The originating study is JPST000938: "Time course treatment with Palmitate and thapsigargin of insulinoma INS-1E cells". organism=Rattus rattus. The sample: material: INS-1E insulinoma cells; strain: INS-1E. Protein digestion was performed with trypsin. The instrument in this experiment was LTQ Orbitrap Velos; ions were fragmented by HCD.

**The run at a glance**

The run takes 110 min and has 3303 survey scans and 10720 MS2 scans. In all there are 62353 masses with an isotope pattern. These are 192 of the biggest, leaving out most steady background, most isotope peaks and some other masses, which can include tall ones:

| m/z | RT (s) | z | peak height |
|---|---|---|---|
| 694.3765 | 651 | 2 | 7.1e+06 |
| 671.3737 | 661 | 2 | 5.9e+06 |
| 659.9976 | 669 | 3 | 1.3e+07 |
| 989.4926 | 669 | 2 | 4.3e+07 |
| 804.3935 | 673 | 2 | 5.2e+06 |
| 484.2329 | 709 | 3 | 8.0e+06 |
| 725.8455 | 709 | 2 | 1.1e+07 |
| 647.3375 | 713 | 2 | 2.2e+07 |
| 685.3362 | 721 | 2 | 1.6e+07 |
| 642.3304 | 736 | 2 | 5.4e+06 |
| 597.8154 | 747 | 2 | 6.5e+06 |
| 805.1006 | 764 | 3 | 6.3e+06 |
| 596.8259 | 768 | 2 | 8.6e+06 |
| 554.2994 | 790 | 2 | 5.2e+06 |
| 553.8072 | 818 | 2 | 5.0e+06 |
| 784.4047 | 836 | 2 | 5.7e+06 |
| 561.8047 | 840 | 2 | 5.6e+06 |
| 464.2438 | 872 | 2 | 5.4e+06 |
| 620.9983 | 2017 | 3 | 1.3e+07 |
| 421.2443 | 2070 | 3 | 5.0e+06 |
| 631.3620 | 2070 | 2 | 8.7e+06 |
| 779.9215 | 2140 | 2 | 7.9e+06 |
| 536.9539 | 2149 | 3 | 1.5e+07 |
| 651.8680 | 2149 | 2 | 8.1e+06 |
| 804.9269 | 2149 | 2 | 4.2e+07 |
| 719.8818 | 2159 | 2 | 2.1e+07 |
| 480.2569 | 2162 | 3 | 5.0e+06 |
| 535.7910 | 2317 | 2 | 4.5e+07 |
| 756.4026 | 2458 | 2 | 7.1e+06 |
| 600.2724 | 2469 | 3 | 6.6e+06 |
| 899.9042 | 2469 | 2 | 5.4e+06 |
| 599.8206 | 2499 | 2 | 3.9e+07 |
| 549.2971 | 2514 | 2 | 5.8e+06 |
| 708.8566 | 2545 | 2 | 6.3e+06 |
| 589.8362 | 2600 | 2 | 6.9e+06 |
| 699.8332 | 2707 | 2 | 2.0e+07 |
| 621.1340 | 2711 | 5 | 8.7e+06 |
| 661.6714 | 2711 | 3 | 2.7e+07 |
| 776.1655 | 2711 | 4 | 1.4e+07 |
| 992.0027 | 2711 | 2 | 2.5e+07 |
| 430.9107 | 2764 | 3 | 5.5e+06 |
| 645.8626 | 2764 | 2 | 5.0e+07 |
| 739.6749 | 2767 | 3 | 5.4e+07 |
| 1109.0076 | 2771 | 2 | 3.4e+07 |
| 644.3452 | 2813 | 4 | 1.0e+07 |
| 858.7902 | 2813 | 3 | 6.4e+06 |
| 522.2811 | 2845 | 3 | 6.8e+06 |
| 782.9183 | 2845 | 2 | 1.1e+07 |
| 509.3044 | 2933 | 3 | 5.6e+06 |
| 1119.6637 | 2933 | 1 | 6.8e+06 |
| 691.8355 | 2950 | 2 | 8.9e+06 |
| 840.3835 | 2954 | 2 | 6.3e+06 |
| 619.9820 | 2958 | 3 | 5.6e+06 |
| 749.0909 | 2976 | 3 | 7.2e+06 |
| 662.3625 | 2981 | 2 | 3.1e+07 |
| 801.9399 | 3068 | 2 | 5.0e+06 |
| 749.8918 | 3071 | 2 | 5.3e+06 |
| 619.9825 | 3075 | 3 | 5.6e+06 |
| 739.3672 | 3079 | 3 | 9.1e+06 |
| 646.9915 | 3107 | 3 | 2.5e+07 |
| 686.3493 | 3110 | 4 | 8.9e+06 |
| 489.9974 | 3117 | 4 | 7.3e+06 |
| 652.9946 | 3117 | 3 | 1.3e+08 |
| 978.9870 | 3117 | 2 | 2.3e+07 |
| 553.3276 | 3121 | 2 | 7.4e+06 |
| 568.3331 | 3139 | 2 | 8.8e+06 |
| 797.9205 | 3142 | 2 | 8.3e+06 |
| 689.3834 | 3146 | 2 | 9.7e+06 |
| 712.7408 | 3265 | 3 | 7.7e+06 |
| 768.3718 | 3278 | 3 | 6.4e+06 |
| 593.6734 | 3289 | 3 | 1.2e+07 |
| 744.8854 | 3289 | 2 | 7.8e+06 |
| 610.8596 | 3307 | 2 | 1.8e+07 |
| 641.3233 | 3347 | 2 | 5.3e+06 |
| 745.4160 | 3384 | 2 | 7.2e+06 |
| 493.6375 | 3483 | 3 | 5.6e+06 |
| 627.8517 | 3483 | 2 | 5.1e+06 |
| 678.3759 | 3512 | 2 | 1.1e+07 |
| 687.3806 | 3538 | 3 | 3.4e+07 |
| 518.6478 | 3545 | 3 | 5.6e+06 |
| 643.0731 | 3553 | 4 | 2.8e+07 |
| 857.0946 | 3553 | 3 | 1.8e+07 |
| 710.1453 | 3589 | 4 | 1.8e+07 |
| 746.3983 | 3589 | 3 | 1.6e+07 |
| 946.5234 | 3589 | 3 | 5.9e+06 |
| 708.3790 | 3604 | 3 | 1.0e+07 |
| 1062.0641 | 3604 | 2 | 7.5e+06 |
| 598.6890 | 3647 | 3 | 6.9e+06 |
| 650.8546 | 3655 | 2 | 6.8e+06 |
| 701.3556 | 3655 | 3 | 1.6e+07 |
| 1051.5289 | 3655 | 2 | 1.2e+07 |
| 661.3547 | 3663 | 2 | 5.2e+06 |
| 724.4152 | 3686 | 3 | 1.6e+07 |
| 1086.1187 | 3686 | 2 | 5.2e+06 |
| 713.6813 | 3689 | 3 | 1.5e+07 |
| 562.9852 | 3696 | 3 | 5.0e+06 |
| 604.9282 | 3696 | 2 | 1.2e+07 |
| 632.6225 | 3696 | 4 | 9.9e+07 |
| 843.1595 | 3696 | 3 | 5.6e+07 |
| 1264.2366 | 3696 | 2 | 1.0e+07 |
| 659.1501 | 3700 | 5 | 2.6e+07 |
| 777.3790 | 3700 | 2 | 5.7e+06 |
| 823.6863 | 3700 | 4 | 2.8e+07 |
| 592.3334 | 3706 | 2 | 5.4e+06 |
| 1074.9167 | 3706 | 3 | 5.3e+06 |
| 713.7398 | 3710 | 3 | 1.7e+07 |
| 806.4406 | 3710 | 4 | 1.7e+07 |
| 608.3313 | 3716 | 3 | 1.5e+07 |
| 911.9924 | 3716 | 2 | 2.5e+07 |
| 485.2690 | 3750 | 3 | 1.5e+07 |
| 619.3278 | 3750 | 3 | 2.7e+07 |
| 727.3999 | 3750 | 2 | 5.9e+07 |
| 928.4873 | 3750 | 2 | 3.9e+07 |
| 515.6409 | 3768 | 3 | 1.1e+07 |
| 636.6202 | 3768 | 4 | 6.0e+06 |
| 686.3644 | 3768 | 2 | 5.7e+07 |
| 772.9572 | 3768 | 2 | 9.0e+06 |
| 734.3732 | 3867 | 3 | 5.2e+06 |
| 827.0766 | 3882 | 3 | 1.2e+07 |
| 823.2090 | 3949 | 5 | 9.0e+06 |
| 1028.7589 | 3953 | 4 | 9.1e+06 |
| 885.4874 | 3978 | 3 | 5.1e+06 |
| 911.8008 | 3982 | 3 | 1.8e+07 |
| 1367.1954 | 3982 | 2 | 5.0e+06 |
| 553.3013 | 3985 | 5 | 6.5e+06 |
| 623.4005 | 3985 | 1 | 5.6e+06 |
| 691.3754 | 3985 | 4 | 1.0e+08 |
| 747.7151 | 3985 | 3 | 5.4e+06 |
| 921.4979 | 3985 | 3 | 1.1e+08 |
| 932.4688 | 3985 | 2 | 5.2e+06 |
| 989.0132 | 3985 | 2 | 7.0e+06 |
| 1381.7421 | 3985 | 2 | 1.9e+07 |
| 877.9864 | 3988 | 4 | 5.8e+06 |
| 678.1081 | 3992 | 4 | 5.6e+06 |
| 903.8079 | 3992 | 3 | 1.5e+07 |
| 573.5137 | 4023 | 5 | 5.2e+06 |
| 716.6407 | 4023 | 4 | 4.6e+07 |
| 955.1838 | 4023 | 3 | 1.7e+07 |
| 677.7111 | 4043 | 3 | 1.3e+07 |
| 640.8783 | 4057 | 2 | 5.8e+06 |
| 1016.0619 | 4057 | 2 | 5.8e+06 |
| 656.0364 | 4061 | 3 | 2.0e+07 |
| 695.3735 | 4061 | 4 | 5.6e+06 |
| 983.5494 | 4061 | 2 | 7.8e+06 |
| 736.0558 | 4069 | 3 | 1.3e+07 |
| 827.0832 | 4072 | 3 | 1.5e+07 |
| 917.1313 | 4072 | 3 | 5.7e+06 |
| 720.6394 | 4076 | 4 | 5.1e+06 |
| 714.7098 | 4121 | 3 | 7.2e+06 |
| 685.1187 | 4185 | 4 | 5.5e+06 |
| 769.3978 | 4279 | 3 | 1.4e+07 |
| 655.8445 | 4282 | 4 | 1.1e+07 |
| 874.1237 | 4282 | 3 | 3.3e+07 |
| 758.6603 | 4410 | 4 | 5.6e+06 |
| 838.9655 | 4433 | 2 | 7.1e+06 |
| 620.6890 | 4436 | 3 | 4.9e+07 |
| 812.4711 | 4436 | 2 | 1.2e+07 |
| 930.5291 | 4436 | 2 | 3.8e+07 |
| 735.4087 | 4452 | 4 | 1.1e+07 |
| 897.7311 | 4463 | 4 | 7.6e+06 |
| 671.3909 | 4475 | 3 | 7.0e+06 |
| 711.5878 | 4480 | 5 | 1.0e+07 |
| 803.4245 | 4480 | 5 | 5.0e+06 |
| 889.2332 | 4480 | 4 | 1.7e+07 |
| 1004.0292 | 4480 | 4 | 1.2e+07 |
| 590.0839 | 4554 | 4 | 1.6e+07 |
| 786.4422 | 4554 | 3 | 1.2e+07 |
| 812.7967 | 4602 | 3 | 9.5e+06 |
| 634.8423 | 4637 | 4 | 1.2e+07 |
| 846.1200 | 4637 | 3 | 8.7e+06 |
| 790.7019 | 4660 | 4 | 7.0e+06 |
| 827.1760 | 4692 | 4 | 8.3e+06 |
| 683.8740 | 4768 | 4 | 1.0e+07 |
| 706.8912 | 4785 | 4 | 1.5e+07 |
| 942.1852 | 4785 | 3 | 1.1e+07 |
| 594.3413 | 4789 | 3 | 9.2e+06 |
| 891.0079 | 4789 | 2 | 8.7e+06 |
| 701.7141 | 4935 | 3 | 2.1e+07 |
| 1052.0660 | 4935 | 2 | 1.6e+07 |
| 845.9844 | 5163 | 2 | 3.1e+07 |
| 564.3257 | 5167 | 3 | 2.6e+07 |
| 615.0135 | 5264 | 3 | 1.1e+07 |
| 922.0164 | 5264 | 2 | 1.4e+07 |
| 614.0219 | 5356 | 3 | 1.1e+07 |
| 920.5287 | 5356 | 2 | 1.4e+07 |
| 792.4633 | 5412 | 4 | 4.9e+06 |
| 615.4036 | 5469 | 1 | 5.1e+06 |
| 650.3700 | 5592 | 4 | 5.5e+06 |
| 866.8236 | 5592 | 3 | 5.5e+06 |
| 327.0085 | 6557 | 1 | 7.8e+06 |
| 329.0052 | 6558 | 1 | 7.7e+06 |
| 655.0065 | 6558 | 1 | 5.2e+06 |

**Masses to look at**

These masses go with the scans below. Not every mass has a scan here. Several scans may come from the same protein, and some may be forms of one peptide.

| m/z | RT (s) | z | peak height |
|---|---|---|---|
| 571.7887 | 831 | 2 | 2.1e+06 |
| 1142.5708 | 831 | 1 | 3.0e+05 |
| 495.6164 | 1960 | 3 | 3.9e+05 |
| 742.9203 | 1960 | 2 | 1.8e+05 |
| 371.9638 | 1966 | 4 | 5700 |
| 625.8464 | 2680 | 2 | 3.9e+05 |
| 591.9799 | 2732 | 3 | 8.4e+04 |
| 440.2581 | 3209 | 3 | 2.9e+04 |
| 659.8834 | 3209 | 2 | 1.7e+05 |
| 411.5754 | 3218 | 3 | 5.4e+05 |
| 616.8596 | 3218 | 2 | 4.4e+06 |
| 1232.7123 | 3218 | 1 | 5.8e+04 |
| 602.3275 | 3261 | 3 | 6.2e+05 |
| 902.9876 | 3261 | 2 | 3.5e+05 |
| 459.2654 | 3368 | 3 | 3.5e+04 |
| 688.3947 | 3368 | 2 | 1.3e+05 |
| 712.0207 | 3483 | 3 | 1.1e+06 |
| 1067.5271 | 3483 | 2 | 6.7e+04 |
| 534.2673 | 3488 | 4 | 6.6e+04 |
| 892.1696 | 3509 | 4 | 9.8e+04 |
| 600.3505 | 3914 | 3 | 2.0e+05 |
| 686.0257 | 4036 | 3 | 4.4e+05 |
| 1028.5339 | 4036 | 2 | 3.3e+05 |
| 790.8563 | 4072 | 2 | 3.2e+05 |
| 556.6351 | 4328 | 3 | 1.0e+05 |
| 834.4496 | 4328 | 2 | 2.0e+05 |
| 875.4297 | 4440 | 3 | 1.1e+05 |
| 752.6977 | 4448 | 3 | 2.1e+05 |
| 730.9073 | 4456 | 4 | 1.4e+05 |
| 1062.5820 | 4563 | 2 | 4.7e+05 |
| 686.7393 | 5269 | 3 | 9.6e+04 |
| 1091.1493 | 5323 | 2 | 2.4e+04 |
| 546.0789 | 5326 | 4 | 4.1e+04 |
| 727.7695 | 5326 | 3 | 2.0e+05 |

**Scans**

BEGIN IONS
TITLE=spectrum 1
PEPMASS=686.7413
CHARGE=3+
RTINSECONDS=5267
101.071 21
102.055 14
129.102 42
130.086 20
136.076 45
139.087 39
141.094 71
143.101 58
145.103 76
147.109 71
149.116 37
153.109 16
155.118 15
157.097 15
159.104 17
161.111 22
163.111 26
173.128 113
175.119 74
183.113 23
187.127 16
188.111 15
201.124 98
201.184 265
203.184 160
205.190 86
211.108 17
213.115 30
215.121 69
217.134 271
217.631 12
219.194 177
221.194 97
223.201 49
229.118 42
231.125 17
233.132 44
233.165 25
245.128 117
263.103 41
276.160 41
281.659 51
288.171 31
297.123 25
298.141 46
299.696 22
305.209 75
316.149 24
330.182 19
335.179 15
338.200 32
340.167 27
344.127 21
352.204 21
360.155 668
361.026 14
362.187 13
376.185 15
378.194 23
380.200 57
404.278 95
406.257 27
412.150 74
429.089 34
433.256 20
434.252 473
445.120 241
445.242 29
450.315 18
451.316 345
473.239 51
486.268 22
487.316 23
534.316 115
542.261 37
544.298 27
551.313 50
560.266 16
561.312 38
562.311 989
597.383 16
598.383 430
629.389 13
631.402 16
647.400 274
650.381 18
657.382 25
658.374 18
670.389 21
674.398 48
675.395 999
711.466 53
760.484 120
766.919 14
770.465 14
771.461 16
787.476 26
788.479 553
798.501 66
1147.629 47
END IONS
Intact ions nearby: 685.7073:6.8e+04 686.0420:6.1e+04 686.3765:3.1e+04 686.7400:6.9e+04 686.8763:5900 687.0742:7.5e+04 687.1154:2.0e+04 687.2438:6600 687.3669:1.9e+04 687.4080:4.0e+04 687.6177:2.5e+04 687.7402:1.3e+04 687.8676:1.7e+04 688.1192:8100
Peak assignments:
451.316: y1 +K(itraq8)
598.383: y2 +F
299.696: y2++
711.466: y3 +I
798.501: y4 +S
434.252: b1 +(itraq8)-E
562.311: b2 +Q
675.395: b3 +L
788.479: b4 +L
1147.629: b7 +PFD
544.298: b2-H2O
657.382: b3-H2O
658.374: b3-NH3
770.465: b4-H2O
406.257: a1
534.316: a2
647.400: a3
760.484: a4
173.128: internal LS-CO
183.113: internal LS-H2O
201.124: internal LS
217.134: internal PF-CO
229.118: internal DL
245.128: internal PF
263.103: internal FD
298.141: internal DLS-H2O
316.149: internal DLS
360.155: internal PFD
376.185: internal FDL
473.239: internal LPFD
560.266: internal PFDLS
101.071: immonium Q
102.055: immonium E
305.209: cleaved tag
Proposed peptide: (itraq8)-EQLLPFDLSIFK(itraq8)
Confidence: 99%
Lower-ranked matches: nothing close
Protein: Nischarin (Nisch, Q4G017, Rattus norvegicus)

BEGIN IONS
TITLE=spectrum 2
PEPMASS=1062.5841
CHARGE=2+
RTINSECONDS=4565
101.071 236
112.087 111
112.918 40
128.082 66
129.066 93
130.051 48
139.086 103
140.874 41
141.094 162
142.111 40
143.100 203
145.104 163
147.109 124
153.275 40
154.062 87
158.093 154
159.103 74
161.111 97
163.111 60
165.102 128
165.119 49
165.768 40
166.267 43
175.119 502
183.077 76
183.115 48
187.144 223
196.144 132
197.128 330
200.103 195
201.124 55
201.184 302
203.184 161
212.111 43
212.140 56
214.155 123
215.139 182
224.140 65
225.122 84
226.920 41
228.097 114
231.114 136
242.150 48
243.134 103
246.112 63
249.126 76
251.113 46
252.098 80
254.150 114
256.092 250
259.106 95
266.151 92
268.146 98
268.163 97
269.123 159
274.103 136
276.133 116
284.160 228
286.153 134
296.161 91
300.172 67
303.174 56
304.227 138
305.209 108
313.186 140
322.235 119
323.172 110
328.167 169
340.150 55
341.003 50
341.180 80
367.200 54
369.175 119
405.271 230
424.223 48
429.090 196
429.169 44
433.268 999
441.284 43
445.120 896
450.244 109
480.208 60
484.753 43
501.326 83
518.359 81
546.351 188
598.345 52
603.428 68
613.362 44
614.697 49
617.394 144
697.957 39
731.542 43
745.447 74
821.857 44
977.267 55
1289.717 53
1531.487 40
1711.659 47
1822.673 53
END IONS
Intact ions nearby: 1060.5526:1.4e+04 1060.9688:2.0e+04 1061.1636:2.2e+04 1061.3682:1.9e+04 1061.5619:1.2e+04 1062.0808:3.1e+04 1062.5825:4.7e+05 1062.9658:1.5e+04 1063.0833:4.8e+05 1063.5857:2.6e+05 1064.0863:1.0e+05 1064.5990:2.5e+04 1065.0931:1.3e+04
Peak assignments: no ion series assigned
Proposed peptide: no confident match

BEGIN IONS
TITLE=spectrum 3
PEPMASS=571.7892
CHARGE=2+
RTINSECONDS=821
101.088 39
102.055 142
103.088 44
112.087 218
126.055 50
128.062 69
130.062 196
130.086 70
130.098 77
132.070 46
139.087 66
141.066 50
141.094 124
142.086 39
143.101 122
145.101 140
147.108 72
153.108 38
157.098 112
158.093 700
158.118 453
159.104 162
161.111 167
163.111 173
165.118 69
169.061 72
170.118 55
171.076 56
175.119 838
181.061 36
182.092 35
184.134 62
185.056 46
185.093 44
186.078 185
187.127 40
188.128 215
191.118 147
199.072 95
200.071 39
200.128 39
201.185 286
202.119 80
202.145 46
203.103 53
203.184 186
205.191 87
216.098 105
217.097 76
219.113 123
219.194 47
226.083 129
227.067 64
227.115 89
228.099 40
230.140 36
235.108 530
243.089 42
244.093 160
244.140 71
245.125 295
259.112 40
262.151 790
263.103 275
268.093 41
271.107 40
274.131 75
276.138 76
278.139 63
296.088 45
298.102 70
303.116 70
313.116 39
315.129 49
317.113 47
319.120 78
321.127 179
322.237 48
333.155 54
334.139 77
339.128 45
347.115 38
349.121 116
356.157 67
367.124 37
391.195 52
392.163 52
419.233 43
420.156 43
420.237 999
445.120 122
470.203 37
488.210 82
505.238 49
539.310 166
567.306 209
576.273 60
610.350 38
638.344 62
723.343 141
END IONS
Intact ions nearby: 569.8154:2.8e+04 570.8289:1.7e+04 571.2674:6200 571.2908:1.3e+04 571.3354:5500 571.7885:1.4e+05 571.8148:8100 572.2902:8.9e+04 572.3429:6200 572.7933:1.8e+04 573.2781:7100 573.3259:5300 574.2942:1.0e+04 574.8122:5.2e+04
Peak assignments:
175.119: y1 +R
262.151: y2 +S
391.195: y3 +E
505.238: y4 +N
576.273: y5 +A
723.343: y6 +F
420.237: b1 +(itraq8)-D
567.306: b2 +F
638.344: b3 +A
158.093: y1-NH3
244.140: y2-H2O
245.125: y2-NH3
488.210: y4-NH3
539.310: a2
610.350: a3
315.129: internal ANE
333.155: internal FAN
102.055: immonium E
112.087: immonium R-NH3
Proposed peptide: (itraq8)-DFANESR
Confidence: 99%
Lower-ranked matches: nothing close
Protein: Heat shock protein 75 kDa, mitochondrial (Trap1, Q5XHZ0, Rattus norvegicus)

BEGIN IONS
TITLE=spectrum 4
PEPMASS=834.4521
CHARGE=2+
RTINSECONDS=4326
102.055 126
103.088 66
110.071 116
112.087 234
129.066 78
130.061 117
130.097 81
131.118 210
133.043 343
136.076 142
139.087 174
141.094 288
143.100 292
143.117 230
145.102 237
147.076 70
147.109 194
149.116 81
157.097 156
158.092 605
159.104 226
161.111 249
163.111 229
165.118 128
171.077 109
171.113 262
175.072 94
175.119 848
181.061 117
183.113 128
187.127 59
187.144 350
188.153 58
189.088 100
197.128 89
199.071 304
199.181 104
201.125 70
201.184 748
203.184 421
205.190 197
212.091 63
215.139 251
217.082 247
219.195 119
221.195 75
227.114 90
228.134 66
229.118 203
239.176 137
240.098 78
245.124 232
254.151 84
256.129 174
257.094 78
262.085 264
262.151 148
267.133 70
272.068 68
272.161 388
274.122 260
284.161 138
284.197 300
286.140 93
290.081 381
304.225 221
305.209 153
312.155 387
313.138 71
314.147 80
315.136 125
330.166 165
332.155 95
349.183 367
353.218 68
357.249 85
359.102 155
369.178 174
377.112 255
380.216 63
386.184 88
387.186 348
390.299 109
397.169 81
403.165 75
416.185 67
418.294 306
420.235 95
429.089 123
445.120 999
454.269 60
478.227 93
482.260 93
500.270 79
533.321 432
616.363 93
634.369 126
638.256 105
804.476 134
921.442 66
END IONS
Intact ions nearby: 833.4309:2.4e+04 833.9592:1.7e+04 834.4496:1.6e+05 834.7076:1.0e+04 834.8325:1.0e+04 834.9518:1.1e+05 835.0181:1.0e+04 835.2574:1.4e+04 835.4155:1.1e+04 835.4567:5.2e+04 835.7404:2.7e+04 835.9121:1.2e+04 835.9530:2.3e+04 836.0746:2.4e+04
Peak assignments:
175.119: y1 +R
262.151: y2 +S
349.183: y3 +S
478.227: y4 +E
638.256: y5 +C(cam)
921.442: y8 +GLL
418.294: b1 +(itraq8)-I
533.321: b2 +D
634.369: b3 +T
804.476: b5 +LG
158.092: y1-NH3
245.124: y2-NH3
332.155: y3-NH3
616.363: b3-H2O
390.299: a1
254.151: internal TLG-H2O
272.161: internal TLG
284.197: internal LGL
312.155: internal DTL-H2O
330.166: internal DTL
359.102: internal C(cam)ES-H2O
377.112: internal C(cam)ES
387.186: internal DTLG
403.165: internal LC(cam)E
102.055: immonium E
112.087: immonium R-NH3
133.043: immonium C(cam)
305.209: cleaved tag
Proposed peptide: (itraq8)-IDTLGLLC(cam)ESSR
Confidence: 99%
Lower-ranked matches: nothing close
Protein: tRNA (32-2'-O)-methyltransferase regulator THADA (Thada, A0ABK0L617, Rattus norvegicus)

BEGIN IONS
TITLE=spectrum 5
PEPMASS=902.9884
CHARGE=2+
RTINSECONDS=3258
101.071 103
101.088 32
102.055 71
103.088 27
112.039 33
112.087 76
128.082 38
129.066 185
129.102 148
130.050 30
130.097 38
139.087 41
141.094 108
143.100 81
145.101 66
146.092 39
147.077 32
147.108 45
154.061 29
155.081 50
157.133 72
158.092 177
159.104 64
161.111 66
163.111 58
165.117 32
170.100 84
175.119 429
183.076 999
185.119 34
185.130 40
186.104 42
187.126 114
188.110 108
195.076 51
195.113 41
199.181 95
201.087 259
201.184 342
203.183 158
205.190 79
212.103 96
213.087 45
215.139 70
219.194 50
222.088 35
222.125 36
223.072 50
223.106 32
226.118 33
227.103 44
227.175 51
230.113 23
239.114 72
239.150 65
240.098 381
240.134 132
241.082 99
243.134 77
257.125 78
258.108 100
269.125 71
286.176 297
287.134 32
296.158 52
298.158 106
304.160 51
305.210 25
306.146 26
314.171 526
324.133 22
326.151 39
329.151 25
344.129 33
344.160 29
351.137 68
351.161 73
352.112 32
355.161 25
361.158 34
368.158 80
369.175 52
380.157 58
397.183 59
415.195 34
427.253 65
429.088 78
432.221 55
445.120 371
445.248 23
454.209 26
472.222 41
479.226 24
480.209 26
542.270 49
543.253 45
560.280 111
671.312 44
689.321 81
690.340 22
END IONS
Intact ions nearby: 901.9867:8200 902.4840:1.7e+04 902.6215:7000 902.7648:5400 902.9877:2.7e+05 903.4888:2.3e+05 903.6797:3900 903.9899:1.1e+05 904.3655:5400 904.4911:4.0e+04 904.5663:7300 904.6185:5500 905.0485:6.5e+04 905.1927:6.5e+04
Peak assignments:
175.119: y1 +R
304.160: y2 +E
432.221: y3 +Q
560.280: y4 +Q
689.321: y5 +E
130.050: b1 +(ac)-S
201.087: b2 +A
314.171: b3 +L
427.253: b4 +L
158.092: y1-NH3
287.134: y2-NH3
415.195: y3-NH3
542.270: y4-H2O
543.253: y4-NH3
671.312: y5-H2O
183.076: b2-H2O
296.158: b3-H2O
102.055: a1
286.176: a3
101.071: immonium Q
112.087: immonium R-NH3
305.210: cleaved tag
Proposed peptide: (ac)-SALLEQK(itraq8)EQQER
Confidence: 99%
Lower-ranked matches: nothing close
Protein: Ankrd40 protein (Ankrd40, A0A9K3Y7U6, Rattus norvegicus)

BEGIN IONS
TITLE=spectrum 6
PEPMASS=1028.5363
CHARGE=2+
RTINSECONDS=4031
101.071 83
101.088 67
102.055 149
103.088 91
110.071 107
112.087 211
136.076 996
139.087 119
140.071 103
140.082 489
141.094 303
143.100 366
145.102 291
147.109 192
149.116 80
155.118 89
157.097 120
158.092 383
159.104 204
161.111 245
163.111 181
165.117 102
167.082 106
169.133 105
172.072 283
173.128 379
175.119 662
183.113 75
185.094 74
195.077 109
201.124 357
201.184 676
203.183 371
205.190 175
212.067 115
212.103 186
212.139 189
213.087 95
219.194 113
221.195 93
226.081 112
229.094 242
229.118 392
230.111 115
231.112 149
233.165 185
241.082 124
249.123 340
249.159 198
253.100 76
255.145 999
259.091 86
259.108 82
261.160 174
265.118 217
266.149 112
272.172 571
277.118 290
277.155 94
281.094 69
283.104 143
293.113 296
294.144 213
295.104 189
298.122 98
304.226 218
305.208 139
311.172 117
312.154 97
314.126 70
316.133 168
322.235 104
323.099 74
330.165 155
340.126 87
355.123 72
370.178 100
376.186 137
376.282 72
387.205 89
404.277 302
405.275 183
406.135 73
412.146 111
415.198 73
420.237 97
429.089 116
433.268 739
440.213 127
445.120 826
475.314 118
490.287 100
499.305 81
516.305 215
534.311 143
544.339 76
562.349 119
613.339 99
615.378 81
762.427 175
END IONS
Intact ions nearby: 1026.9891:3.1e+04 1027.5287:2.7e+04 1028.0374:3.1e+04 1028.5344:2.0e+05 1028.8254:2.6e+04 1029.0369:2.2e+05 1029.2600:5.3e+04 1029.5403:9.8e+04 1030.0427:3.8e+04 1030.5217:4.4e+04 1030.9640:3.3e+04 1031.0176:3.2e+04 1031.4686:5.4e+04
Peak assignments:
175.119: y1 +R
272.172: y2 +P
499.305: y5 +GGI
613.339: y6 +N
433.268: b1 +(itraq8)-Q
534.311: b2 +T
762.427: b4 +VE
158.092: y1-NH3
255.145: y2-NH3
516.305: b2-H2O
615.378: b3-H2O
405.275: a1
229.094: internal NGG
312.154: internal TVE-H2O
330.165: internal TVE
376.186: internal VEF
101.071: immonium Q
102.055: immonium E
112.087: immonium R-NH3
136.076: immonium Y
305.208: cleaved tag
Proposed peptide: (itraq8)-QTVEFLYEENGGIPR
Confidence: 99%
Lower-ranked matches: nothing close
Protein: HECT domain E3 ubiquitin protein ligase 4 (Hectd4, A0A8I5ZZM0, Rattus norvegicus)

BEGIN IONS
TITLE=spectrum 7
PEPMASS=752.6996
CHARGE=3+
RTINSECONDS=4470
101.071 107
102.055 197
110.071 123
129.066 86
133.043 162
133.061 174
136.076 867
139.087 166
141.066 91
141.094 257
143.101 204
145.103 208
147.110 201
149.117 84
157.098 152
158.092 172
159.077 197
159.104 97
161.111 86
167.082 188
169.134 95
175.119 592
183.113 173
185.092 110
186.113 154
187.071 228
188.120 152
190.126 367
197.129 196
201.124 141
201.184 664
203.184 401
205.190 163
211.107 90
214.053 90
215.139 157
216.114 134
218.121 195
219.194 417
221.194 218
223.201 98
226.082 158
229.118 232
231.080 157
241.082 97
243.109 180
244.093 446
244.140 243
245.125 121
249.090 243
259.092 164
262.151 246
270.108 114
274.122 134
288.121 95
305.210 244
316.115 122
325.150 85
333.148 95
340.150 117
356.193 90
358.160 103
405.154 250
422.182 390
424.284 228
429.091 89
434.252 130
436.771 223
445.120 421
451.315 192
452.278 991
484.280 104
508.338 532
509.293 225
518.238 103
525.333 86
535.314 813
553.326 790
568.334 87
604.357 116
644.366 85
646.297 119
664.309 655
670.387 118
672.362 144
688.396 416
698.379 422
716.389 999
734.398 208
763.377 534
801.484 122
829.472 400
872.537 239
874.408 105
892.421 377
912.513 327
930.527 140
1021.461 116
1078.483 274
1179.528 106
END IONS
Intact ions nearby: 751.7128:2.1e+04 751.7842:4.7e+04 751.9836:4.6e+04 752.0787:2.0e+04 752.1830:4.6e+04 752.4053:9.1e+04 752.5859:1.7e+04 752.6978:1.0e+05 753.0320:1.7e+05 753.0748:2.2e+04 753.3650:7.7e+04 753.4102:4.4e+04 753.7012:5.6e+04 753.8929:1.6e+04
Peak assignments:
175.119: y1 +R
262.151: y2 +S
422.182: y3 +C(cam)
664.309: y5 +EL
763.377: y6 +V
892.421: y7 +E
1021.461: y8 +E
1078.483: y9 +G
1179.528: y10 +T
452.278: b1 +(itraq8)-F
553.326: b2 +T
716.389: b3 +Y
829.472: b4 +L
930.527: b5 +T
158.092: y1-NH3
244.140: y2-H2O
245.125: y2-NH3
405.154: y3-NH3
518.238: y4-NH3
646.297: y5-H2O
874.408: y7-H2O
535.314: b2-H2O
698.379: b3-H2O
912.513: b5-H2O
424.284: a1
525.333: a2
688.396: a3
801.484: a4
141.066: internal TG-H2O
159.077: internal TG
187.071: internal GE
197.129: internal LT-H2O
201.124: internal EV-CO
211.107: internal EV-H2O
215.139: internal LT
229.118: internal EV
231.080: internal TM(ox)-H2O
241.082: internal EE-H2O
249.090: internal TM(ox)
259.092: internal EE
270.108: internal TGE-H2O
274.122: internal LC(cam)
288.121: internal TGE
316.115: internal GEE
340.150: internal EEV-H2O
358.160: internal EEV
102.055: immonium E
133.043: immonium C(cam)
136.076: immonium Y
305.210: cleaved tag
Proposed peptide: (itraq8)-FTYLTM(ox)TGEEVELC(cam)SR
Confidence: 99%
Lower-ranked matches: nothing close
Protein: HECT domain E3 ubiquitin protein ligase 4 (Hectd4, A0A8I5ZZM0, Rattus norvegicus)

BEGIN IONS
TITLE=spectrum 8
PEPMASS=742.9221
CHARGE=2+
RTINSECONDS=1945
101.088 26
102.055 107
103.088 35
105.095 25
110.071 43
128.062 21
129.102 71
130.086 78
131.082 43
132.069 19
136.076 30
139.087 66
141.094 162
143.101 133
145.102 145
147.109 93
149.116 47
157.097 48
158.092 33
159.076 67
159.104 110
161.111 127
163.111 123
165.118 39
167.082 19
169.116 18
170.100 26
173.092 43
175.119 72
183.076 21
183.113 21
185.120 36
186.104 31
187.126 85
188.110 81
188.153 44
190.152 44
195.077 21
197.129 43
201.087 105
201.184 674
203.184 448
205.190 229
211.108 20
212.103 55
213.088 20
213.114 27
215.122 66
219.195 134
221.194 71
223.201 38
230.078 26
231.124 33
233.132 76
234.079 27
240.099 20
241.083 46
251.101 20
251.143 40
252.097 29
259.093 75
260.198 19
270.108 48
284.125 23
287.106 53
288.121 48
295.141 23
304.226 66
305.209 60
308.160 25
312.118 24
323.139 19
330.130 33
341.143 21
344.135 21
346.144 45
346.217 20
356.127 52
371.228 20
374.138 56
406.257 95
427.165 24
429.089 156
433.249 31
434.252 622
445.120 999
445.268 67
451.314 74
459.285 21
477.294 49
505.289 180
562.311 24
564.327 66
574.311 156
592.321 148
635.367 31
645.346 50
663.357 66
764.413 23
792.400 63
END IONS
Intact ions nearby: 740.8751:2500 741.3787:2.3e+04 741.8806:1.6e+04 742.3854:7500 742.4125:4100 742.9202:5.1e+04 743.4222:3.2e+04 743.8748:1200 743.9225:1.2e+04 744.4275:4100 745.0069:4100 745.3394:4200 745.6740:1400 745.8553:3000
Peak assignments:
451.314: y1 +K(itraq8)
434.252: b1 +(itraq8)-E
505.289: b2 +A
592.321: b3 +S
663.357: b4 +A
792.400: b5 +E
574.311: b3-H2O
645.346: b4-H2O
406.257: a1
477.294: a2
564.327: a3
635.367: a4
764.413: a5
102.055: immonium E
305.209: cleaved tag
Proposed peptide: (itraq8)-EASAEELK(itraq8)
Confidence: 99%
Lower-ranked matches: nothing close
Protein: DnaJ homolog subfamily C member 11 (Dnajc11, A6IUF7, Rattus norvegicus)

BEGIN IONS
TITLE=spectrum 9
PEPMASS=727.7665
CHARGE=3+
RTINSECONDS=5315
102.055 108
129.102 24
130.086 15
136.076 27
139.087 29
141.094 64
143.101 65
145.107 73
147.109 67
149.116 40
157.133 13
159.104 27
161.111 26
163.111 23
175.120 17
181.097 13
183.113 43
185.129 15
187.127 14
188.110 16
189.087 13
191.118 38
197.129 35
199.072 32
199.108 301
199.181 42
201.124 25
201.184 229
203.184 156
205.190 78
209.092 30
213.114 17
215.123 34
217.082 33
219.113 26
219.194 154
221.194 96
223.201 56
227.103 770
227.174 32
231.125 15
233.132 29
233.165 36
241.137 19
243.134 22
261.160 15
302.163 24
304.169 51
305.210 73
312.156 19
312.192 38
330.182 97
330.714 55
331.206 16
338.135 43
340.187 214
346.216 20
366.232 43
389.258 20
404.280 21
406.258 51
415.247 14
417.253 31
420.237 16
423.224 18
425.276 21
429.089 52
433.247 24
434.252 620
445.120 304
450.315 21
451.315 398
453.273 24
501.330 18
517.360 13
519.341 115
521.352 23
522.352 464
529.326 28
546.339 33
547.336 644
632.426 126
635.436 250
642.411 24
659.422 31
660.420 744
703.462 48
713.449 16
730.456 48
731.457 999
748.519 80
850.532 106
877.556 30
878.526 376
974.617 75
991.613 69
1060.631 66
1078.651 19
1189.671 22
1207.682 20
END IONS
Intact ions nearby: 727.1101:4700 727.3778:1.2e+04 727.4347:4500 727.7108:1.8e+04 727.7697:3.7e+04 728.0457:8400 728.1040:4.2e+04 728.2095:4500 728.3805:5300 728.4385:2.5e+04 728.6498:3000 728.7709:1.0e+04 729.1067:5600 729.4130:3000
Peak assignments:
451.315: y1 +K(itraq8)
522.352: y2 +A
635.436: y3 +L
748.519: y4 +I
877.556: y5 +E
974.617: y6 +P
434.252: b1 +(itraq8)-E
547.336: b2 +L
660.420: b3 +L
731.457: b4 +A
878.526: b5 +F
991.613: b6 +L
1207.682: b8 +SE
529.326: b2-H2O
642.411: b3-H2O
713.449: b4-H2O
1060.631: b7-H2O
1189.671: b8-H2O
406.258: a1
519.341: a2
632.426: a3
703.462: a4
850.532: a5
157.133: internal LA-CO
183.113: internal LS-H2O
185.129: internal LA
189.087: internal SE-CO
191.118: internal AF-CO
199.072: internal SE-H2O
199.108: internal EP-CO
199.181: internal LL-CO
201.124: internal LS
209.092: internal EP-H2O
217.082: internal SE
219.113: internal AF
227.103: internal EP
227.174: internal LL
233.165: internal FL-CO
243.134: internal EI
261.160: internal FL
340.187: internal PEI
453.273: internal PEIL
102.055: immonium E
305.210: cleaved tag
Proposed peptide: (itraq8)-ELLAFLSEPEILAK(itraq8)
Confidence: 99%
Lower-ranked matches: nothing close
Protein: RAB7A interacting MON1-CCZ1 complex subunit 1 (Rimoc1, A0A0G2JVL5, Rattus norvegicus)

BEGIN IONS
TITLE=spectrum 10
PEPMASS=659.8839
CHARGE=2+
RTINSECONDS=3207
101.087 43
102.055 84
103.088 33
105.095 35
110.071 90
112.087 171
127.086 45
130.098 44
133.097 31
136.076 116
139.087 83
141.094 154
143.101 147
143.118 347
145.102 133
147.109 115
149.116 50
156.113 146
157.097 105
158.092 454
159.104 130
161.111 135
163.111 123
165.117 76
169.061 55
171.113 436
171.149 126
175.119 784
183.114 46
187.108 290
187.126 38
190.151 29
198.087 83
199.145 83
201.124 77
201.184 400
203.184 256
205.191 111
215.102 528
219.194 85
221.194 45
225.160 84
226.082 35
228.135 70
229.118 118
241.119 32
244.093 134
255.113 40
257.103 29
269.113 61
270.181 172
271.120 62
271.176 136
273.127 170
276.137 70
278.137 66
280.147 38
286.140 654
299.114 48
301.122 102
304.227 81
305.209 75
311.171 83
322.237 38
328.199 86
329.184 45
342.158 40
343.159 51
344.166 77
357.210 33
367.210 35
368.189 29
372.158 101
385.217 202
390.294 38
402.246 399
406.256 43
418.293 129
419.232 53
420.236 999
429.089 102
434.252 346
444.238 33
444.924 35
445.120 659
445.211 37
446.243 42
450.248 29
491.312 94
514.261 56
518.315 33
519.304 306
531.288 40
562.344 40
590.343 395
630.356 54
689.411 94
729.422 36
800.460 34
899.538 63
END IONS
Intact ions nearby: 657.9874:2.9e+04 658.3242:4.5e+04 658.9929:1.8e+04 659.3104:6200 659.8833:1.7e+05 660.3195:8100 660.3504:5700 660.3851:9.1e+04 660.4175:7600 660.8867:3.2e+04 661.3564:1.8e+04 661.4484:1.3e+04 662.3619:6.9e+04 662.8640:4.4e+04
Peak assignments:
175.119: y1 +R
402.246: y4 +GGL
531.288: y5 +E
630.356: y6 +V
729.422: y7 +V
800.460: y8 +A
899.538: y9 +V
420.236: b1 +(itraq8)-D
519.304: b2 +V
590.343: b3 +A
689.411: b4 +V
158.092: y1-NH3
271.176: y2-NH3
328.199: y3-NH3
385.217: y4-NH3
514.261: y5-NH3
491.312: a2
562.344: a3
226.082: internal EGG-H2O
228.135: internal GGL
244.093: internal EGG
270.181: internal VAV
286.140: internal VEG
343.159: internal VEGG
102.055: immonium E
112.087: immonium R-NH3
305.209: cleaved tag
Proposed peptide: (itraq8)-DVAVVEGGLR
Confidence: 99%
Lower-ranked matches: nothing close
Protein: SKI2 subunit of superkiller complex (Skic2, A0ABK0KVJ4, Rattus norvegicus)

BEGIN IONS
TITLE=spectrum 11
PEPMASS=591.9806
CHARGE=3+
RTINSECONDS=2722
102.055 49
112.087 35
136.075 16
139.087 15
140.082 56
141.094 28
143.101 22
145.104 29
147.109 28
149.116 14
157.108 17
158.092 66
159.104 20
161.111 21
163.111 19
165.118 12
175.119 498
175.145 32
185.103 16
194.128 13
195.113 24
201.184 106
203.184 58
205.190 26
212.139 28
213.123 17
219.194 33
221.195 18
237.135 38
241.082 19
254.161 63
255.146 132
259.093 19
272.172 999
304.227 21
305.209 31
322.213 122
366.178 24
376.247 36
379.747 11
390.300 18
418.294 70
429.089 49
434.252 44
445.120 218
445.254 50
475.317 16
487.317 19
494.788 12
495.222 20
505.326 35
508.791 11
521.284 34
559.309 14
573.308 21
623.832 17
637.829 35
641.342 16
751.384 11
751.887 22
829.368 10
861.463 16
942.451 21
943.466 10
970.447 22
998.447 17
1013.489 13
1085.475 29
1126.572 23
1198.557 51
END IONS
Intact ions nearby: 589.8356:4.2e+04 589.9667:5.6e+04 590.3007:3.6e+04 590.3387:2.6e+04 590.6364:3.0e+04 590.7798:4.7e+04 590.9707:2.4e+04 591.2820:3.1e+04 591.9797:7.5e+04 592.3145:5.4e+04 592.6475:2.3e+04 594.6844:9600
Peak assignments:
175.119: y1 +R
272.172: y2 +P
418.294: b1 +(itraq8)-L
505.326: b2 +S
379.747: b4++ +PR
508.791: b6++ +EE
573.308: b7++ +E
637.829: b8++ +E
751.887: b10++ +LD
157.108: y1-H2O
158.092: y1-NH3
254.161: y2-H2O
255.146: y2-NH3
998.447: y8-H2O
487.317: b2-H2O
390.300: a1
241.082: internal EE-H2O
259.093: internal EE
102.055: immonium E
112.087: immonium R-NH3
305.209: cleaved tag
Proposed peptide: (itraq8)-LSPREEEELDPR
Confidence: 95%
Lower-ranked matches: nothing close
Protein: SH3 domain-binding protein 5 (Sh3bp5l, A0A8I6B595, Rattus norvegicus)

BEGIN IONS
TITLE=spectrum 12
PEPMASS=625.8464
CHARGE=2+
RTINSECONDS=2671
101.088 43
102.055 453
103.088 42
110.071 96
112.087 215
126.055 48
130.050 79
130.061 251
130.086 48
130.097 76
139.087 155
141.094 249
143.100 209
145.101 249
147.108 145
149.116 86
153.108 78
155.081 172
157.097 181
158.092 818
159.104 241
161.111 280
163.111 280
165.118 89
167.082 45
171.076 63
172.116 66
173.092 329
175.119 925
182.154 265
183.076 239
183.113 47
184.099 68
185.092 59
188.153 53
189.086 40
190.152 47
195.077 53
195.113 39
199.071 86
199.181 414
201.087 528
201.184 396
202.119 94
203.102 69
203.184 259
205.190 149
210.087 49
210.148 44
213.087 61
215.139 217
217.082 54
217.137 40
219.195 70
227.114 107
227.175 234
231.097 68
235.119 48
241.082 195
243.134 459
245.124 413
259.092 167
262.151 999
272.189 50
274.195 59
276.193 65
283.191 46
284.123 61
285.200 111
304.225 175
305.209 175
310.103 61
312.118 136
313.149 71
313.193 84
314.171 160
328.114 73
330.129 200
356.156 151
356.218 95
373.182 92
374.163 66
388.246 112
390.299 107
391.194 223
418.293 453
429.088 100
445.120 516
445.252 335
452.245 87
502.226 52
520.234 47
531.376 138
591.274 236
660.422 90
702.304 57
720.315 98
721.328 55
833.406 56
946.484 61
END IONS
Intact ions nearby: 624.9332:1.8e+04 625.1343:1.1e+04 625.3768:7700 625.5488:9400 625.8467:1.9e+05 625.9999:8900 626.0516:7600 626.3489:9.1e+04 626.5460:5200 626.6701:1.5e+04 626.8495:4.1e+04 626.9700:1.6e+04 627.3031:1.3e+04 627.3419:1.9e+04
Peak assignments:
175.119: y1 +R
262.151: y2 +S
391.194: y3 +E
520.234: y4 +E
591.274: y5 +A
720.315: y6 +E
833.406: y7 +I
418.293: b1 +(itraq8)-I
531.376: b2 +I
660.422: b3 +E
158.092: y1-NH3
245.124: y2-NH3
373.182: y3-H2O
374.163: y3-NH3
502.226: y4-H2O
702.304: y6-H2O
390.299: a1
312.118: internal EAE-H2O
314.171: internal IEA
330.129: internal EAE
102.055: immonium E
112.087: immonium R-NH3
305.209: cleaved tag
721.328: y6 isotope
Proposed peptide: (itraq8)-IIEAEESR
Confidence: 99%
Lower-ranked matches: nothing close
Protein: DnaJ homolog subfamily C member 11 (Dnajc11, A6IUF7, Rattus norvegicus)

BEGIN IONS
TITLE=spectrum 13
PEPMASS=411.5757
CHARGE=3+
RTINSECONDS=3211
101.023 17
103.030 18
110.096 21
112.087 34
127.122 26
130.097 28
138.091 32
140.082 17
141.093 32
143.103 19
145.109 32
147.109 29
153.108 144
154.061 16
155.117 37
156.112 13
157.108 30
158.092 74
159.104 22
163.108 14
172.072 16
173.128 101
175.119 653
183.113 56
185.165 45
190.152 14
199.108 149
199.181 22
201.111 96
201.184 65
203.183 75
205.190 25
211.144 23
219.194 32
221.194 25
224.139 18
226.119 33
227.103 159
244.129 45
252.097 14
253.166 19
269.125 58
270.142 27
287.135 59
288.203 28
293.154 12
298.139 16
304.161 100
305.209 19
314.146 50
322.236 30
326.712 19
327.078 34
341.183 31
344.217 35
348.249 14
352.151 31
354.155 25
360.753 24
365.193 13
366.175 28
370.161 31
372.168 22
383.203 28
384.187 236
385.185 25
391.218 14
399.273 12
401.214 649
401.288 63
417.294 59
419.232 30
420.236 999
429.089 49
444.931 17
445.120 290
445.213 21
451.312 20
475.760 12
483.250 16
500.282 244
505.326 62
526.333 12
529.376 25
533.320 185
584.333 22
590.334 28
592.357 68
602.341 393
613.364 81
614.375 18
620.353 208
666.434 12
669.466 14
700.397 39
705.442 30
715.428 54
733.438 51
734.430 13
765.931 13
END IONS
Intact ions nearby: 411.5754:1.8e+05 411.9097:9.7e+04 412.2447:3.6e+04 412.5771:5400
Peak assignments:
175.119: y1 +R
304.161: y2 +E
401.214: y3 +P
201.111: y3++
500.282: y4 +V
613.364: y5 +L
700.397: y6 +S
420.236: b1 +(itraq8)-D
533.320: b2 +L
620.353: b3 +S
733.438: b4 +L
157.108: y1-H2O
158.092: y1-NH3
287.135: y2-NH3
383.203: y3-H2O
384.187: y3-NH3
483.250: y4-NH3
602.341: b3-H2O
715.428: b4-H2O
505.326: a2
592.357: a3
705.442: a4
199.108: internal PE-CO
227.103: internal PE
112.087: immonium R-NH3
305.209: cleaved tag
385.185: y3-NH3 isotope
614.375: y5 isotope
734.430: b4 isotope
Proposed peptide: (itraq8)-DLSLVPER
Confidence: 99%
Lower-ranked matches: nothing close
Protein: Tubulin-specific chaperone C (Tbcc, M0R7S2, Rattus norvegicus)

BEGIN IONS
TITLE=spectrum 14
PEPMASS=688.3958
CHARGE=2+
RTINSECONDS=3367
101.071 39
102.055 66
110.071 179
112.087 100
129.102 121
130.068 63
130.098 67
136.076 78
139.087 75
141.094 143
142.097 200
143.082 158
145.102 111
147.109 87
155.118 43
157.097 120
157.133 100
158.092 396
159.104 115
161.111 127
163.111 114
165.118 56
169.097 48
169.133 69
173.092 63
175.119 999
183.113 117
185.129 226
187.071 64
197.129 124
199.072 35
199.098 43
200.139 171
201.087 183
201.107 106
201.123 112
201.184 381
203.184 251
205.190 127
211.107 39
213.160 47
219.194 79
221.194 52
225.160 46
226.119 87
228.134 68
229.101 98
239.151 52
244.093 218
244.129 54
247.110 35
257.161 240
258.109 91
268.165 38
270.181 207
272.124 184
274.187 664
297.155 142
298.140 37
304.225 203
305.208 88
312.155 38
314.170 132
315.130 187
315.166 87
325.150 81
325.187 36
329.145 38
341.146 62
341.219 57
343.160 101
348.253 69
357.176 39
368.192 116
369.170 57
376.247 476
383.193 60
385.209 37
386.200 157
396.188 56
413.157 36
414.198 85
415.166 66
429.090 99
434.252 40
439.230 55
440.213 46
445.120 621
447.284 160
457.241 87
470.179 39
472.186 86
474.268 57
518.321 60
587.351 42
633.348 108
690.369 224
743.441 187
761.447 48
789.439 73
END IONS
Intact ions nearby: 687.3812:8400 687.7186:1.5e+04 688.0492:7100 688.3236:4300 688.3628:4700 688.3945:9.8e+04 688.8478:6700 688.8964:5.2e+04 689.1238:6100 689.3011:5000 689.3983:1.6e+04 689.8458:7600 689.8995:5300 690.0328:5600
Peak assignments:
175.119: y1 +R
274.187: y2 +V
474.268: y4 +AE
587.351: y5 +L
743.441: y7 +GV
376.247: b1 +(itraq8)-A
447.284: b2 +A
518.321: b3 +A
633.348: b4 +D
690.369: b5 +G
789.439: b6 +V
158.092: y1-NH3
257.161: y2-NH3
386.200: y3-NH3
457.241: y4-NH3
348.253: a1
761.447: a6
244.093: internal ADG
258.109: internal AAD
270.181: internal GVL
272.124: internal DGV
314.170: internal LAE
315.130: internal AADG
341.219: internal GVLA
343.160: internal ADGV
385.209: internal DGVL
102.055: immonium E
112.087: immonium R-NH3
305.208: cleaved tag
Proposed peptide: (itraq8)-AAADGVLAEVR
Confidence: 99%
Lower-ranked matches: nothing close
Protein: Programmed cell death 7 (Pdcd7, A0ABK0LAZ8, Rattus norvegicus)

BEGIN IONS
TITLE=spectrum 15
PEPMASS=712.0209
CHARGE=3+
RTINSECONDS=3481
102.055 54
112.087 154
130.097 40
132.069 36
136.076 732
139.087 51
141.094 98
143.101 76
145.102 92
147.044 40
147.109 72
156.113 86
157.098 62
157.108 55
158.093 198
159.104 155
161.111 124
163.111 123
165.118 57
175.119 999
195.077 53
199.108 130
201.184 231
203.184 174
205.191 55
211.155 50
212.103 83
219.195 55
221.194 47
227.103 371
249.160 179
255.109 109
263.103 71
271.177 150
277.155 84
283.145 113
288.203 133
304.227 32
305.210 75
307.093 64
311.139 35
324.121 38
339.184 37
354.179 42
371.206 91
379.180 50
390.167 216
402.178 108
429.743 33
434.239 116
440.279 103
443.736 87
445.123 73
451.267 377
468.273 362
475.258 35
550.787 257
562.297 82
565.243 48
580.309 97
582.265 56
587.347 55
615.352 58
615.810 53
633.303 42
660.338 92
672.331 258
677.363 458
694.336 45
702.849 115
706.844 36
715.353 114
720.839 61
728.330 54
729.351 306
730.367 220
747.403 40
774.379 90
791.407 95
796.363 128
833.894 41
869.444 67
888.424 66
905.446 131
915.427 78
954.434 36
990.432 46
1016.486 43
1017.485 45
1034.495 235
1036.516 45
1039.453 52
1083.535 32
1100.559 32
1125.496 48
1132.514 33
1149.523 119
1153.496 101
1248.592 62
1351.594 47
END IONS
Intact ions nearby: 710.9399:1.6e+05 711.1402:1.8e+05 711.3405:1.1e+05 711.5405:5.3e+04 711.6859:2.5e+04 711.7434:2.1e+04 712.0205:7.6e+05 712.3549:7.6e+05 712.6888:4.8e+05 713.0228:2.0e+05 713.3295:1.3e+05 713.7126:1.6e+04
Peak assignments:
175.119: y1 +R
288.203: y2 +L
451.267: y3 +Y
580.309: y4 +E
677.363: y5 +P
339.184: y5++
791.407: y6 +N
905.446: y7 +N
1034.495: y8 +E
1149.523: y9 +D
1248.592: y10 +V
702.849: y11++ +R
833.894: y13++ +FD
468.273: b1 +(itraq8)-Y
615.352: b2 +F
730.367: b3 +D
443.736: b4++ +R
1100.559: b6 +VD
550.787: b6++
672.331: b8++ +EN
729.351: b9++ +N
157.108: y1-H2O
158.093: y1-NH3
271.177: y2-NH3
434.239: y3-NH3
562.297: y4-H2O
660.338: y5-NH3
774.379: y6-NH3
888.424: y7-NH3
1016.486: y8-H2O
694.336: y11-NH3++
869.444: b4-NH3
1083.535: b6-NH3
720.839: b9-NH3++
915.427: b12-NH3++
440.279: a1
587.347: a2
199.108: internal PE-CO
212.103: internal NP
227.103: internal PE
249.160: internal YL-CO
263.103: internal FD
277.155: internal YL
371.206: internal DRV
390.167: internal PEY
102.055: immonium E
112.087: immonium R-NH3
136.076: immonium Y
305.210: cleaved tag
1017.485: y8-H2O isotope
Proposed peptide: (itraq8)-YFDRVDENNPEYLR
Confidence: 99%
Lower-ranked matches: nothing close
Protein: Alpha-adducin (Add1, Q63028, Rattus norvegicus)

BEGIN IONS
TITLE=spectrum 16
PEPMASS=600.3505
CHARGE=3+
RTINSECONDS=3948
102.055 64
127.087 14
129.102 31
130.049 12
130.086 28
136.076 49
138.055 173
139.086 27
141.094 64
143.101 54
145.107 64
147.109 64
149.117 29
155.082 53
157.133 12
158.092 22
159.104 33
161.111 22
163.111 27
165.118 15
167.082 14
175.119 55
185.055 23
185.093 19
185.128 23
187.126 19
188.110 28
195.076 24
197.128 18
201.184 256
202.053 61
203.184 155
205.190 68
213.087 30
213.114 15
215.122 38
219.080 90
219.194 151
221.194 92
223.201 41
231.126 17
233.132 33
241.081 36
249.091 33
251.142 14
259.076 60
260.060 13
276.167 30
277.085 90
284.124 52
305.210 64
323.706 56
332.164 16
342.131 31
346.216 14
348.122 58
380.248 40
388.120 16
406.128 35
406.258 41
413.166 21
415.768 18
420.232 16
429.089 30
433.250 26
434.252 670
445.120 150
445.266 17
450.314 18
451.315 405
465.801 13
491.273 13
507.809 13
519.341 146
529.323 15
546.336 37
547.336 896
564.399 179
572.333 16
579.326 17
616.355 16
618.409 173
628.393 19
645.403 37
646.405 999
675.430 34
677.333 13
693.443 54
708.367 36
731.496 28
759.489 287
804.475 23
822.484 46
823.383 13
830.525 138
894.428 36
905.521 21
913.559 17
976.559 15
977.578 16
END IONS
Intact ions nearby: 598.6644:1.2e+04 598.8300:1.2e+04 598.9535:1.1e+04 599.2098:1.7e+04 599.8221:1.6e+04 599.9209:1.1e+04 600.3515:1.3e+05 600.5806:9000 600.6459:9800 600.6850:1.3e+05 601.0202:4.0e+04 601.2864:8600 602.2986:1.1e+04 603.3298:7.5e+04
Peak assignments:
451.315: y1 +K(itraq8)
564.399: y2 +L
693.443: y3 +E
822.484: y4 +E
434.252: b1 +(itraq8)-E
547.336: b2 +L
646.405: b3 +V
759.489: b4 +I
830.525: b5 +A
675.430: y3-H2O
804.475: y4-H2O
905.521: y5-CH4SO
976.559: y6-CH4SO
529.323: b2-H2O
628.393: b3-H2O
913.559: b6-CH4SO
406.258: a1
519.341: a2
618.409: a3
731.496: a4
157.133: internal IA-CO
185.128: internal IA
219.080: internal AM(ox)
249.091: internal M(ox)E-CO
259.076: internal M(ox)E-H2O
277.085: internal M(ox)E
332.164: internal IAM(ox)
348.122: internal AM(ox)E
388.120: internal M(ox)EE-H2O
406.128: internal M(ox)EE
102.055: immonium E
305.210: cleaved tag
977.578: y6-CH4SO isotope
Proposed peptide: (itraq8)-ELVIAM(ox)EELK(itraq8)
Confidence: 99%
Lower-ranked matches: nothing close
Protein: Exocyst complex component (Exoc6b, A0ABK0M2U2, Rattus norvegicus)

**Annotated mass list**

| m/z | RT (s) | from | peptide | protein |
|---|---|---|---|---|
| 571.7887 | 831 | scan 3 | (itraq8)-DFANESR | Trap1 |
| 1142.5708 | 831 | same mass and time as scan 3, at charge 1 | (itraq8)-DFANESR | Trap1 |
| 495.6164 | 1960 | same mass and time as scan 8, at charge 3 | (itraq8)-EASAEELK(itraq8) | Dnajc11 |
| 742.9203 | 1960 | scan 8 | (itraq8)-EASAEELK(itraq8) | Dnajc11 |
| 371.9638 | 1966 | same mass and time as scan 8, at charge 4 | (itraq8)-EASAEELK(itraq8) | Dnajc11 |
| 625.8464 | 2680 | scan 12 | (itraq8)-IIEAEESR | Dnajc11 |
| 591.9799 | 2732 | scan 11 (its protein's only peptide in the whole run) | (itraq8)-LSPREEEELDPR | Sh3bp5l (rests on one peptide) |
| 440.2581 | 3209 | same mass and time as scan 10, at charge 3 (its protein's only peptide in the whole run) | (itraq8)-DVAVVEGGLR | Skic2 (rests on one peptide) |
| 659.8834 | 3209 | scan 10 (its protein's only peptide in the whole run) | (itraq8)-DVAVVEGGLR | Skic2 (rests on one peptide) |
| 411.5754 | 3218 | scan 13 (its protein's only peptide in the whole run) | (itraq8)-DLSLVPER | Tbcc (rests on one peptide) |
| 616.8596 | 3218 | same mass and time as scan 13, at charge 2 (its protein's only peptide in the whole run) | (itraq8)-DLSLVPER | Tbcc (rests on one peptide) |
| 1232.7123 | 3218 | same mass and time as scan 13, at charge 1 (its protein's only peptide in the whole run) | (itraq8)-DLSLVPER | Tbcc (rests on one peptide) |
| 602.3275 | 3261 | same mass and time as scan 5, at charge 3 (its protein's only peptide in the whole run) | (ac)-SALLEQK(itraq8)EQQER | Ankrd40 (rests on one peptide) |
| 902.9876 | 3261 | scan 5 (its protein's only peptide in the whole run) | (ac)-SALLEQK(itraq8)EQQER | Ankrd40 (rests on one peptide) |
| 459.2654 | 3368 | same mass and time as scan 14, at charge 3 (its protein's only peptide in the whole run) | (itraq8)-AAADGVLAEVR | Pdcd7 (rests on one peptide) |
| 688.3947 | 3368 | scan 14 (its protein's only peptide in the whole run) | (itraq8)-AAADGVLAEVR | Pdcd7 (rests on one peptide) |
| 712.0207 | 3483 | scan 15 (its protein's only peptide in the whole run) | (itraq8)-YFDRVDENNPEYLR | Add1 (rests on one peptide) |
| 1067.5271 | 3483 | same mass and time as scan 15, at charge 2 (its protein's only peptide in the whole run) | (itraq8)-YFDRVDENNPEYLR | Add1 (rests on one peptide) |
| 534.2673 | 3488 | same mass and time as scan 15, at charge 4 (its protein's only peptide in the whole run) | (itraq8)-YFDRVDENNPEYLR | Add1 (rests on one peptide) |
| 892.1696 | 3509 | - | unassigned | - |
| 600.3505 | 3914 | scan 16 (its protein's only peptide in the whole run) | (itraq8)-ELVIAM(ox)EELK(itraq8) | Exoc6b (rests on one peptide) |
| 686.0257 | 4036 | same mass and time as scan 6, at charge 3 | (itraq8)-QTVEFLYEENGGIPR | Hectd4 |
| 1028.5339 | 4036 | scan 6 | (itraq8)-QTVEFLYEENGGIPR | Hectd4 |
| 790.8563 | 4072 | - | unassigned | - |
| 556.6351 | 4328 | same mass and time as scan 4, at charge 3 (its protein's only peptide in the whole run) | (itraq8)-IDTLGLLC(cam)ESSR | Thada (rests on one peptide) |
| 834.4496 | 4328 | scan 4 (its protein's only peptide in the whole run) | (itraq8)-IDTLGLLC(cam)ESSR | Thada (rests on one peptide) |
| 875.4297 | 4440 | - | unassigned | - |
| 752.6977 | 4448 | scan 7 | (itraq8)-FTYLTM(ox)TGEEVELC(cam)SR | Hectd4 |
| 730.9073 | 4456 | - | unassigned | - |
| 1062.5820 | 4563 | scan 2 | unassigned | - |
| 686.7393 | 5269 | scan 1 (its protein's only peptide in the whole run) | (itraq8)-EQLLPFDLSIFK(itraq8) | Nisch (rests on one peptide) |
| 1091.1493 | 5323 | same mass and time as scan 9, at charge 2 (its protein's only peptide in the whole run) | (itraq8)-ELLAFLSEPEILAK(itraq8) | Rimoc1 (rests on one peptide) |
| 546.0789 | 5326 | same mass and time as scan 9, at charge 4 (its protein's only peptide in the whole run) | (itraq8)-ELLAFLSEPEILAK(itraq8) | Rimoc1 (rests on one peptide) |
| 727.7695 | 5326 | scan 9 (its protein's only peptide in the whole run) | (itraq8)-ELLAFLSEPEILAK(itraq8) | Rimoc1 (rests on one peptide) |

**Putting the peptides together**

- Scans 6 and 7: 2 peptides of HECT domain E3 ubiquitin protein ligase 4 (Hectd4, A0A8I5ZZM0, Rattus norvegicus). These scans cover residues 2807-2821 and 4300-4315 of its 4506 residues.
- Scans 8 and 12: 2 peptides of DnaJ homolog subfamily C member 11 (Dnajc11, A6IUF7, Rattus norvegicus). These scans cover residues 24-31 and 452-459 of its 559 residues.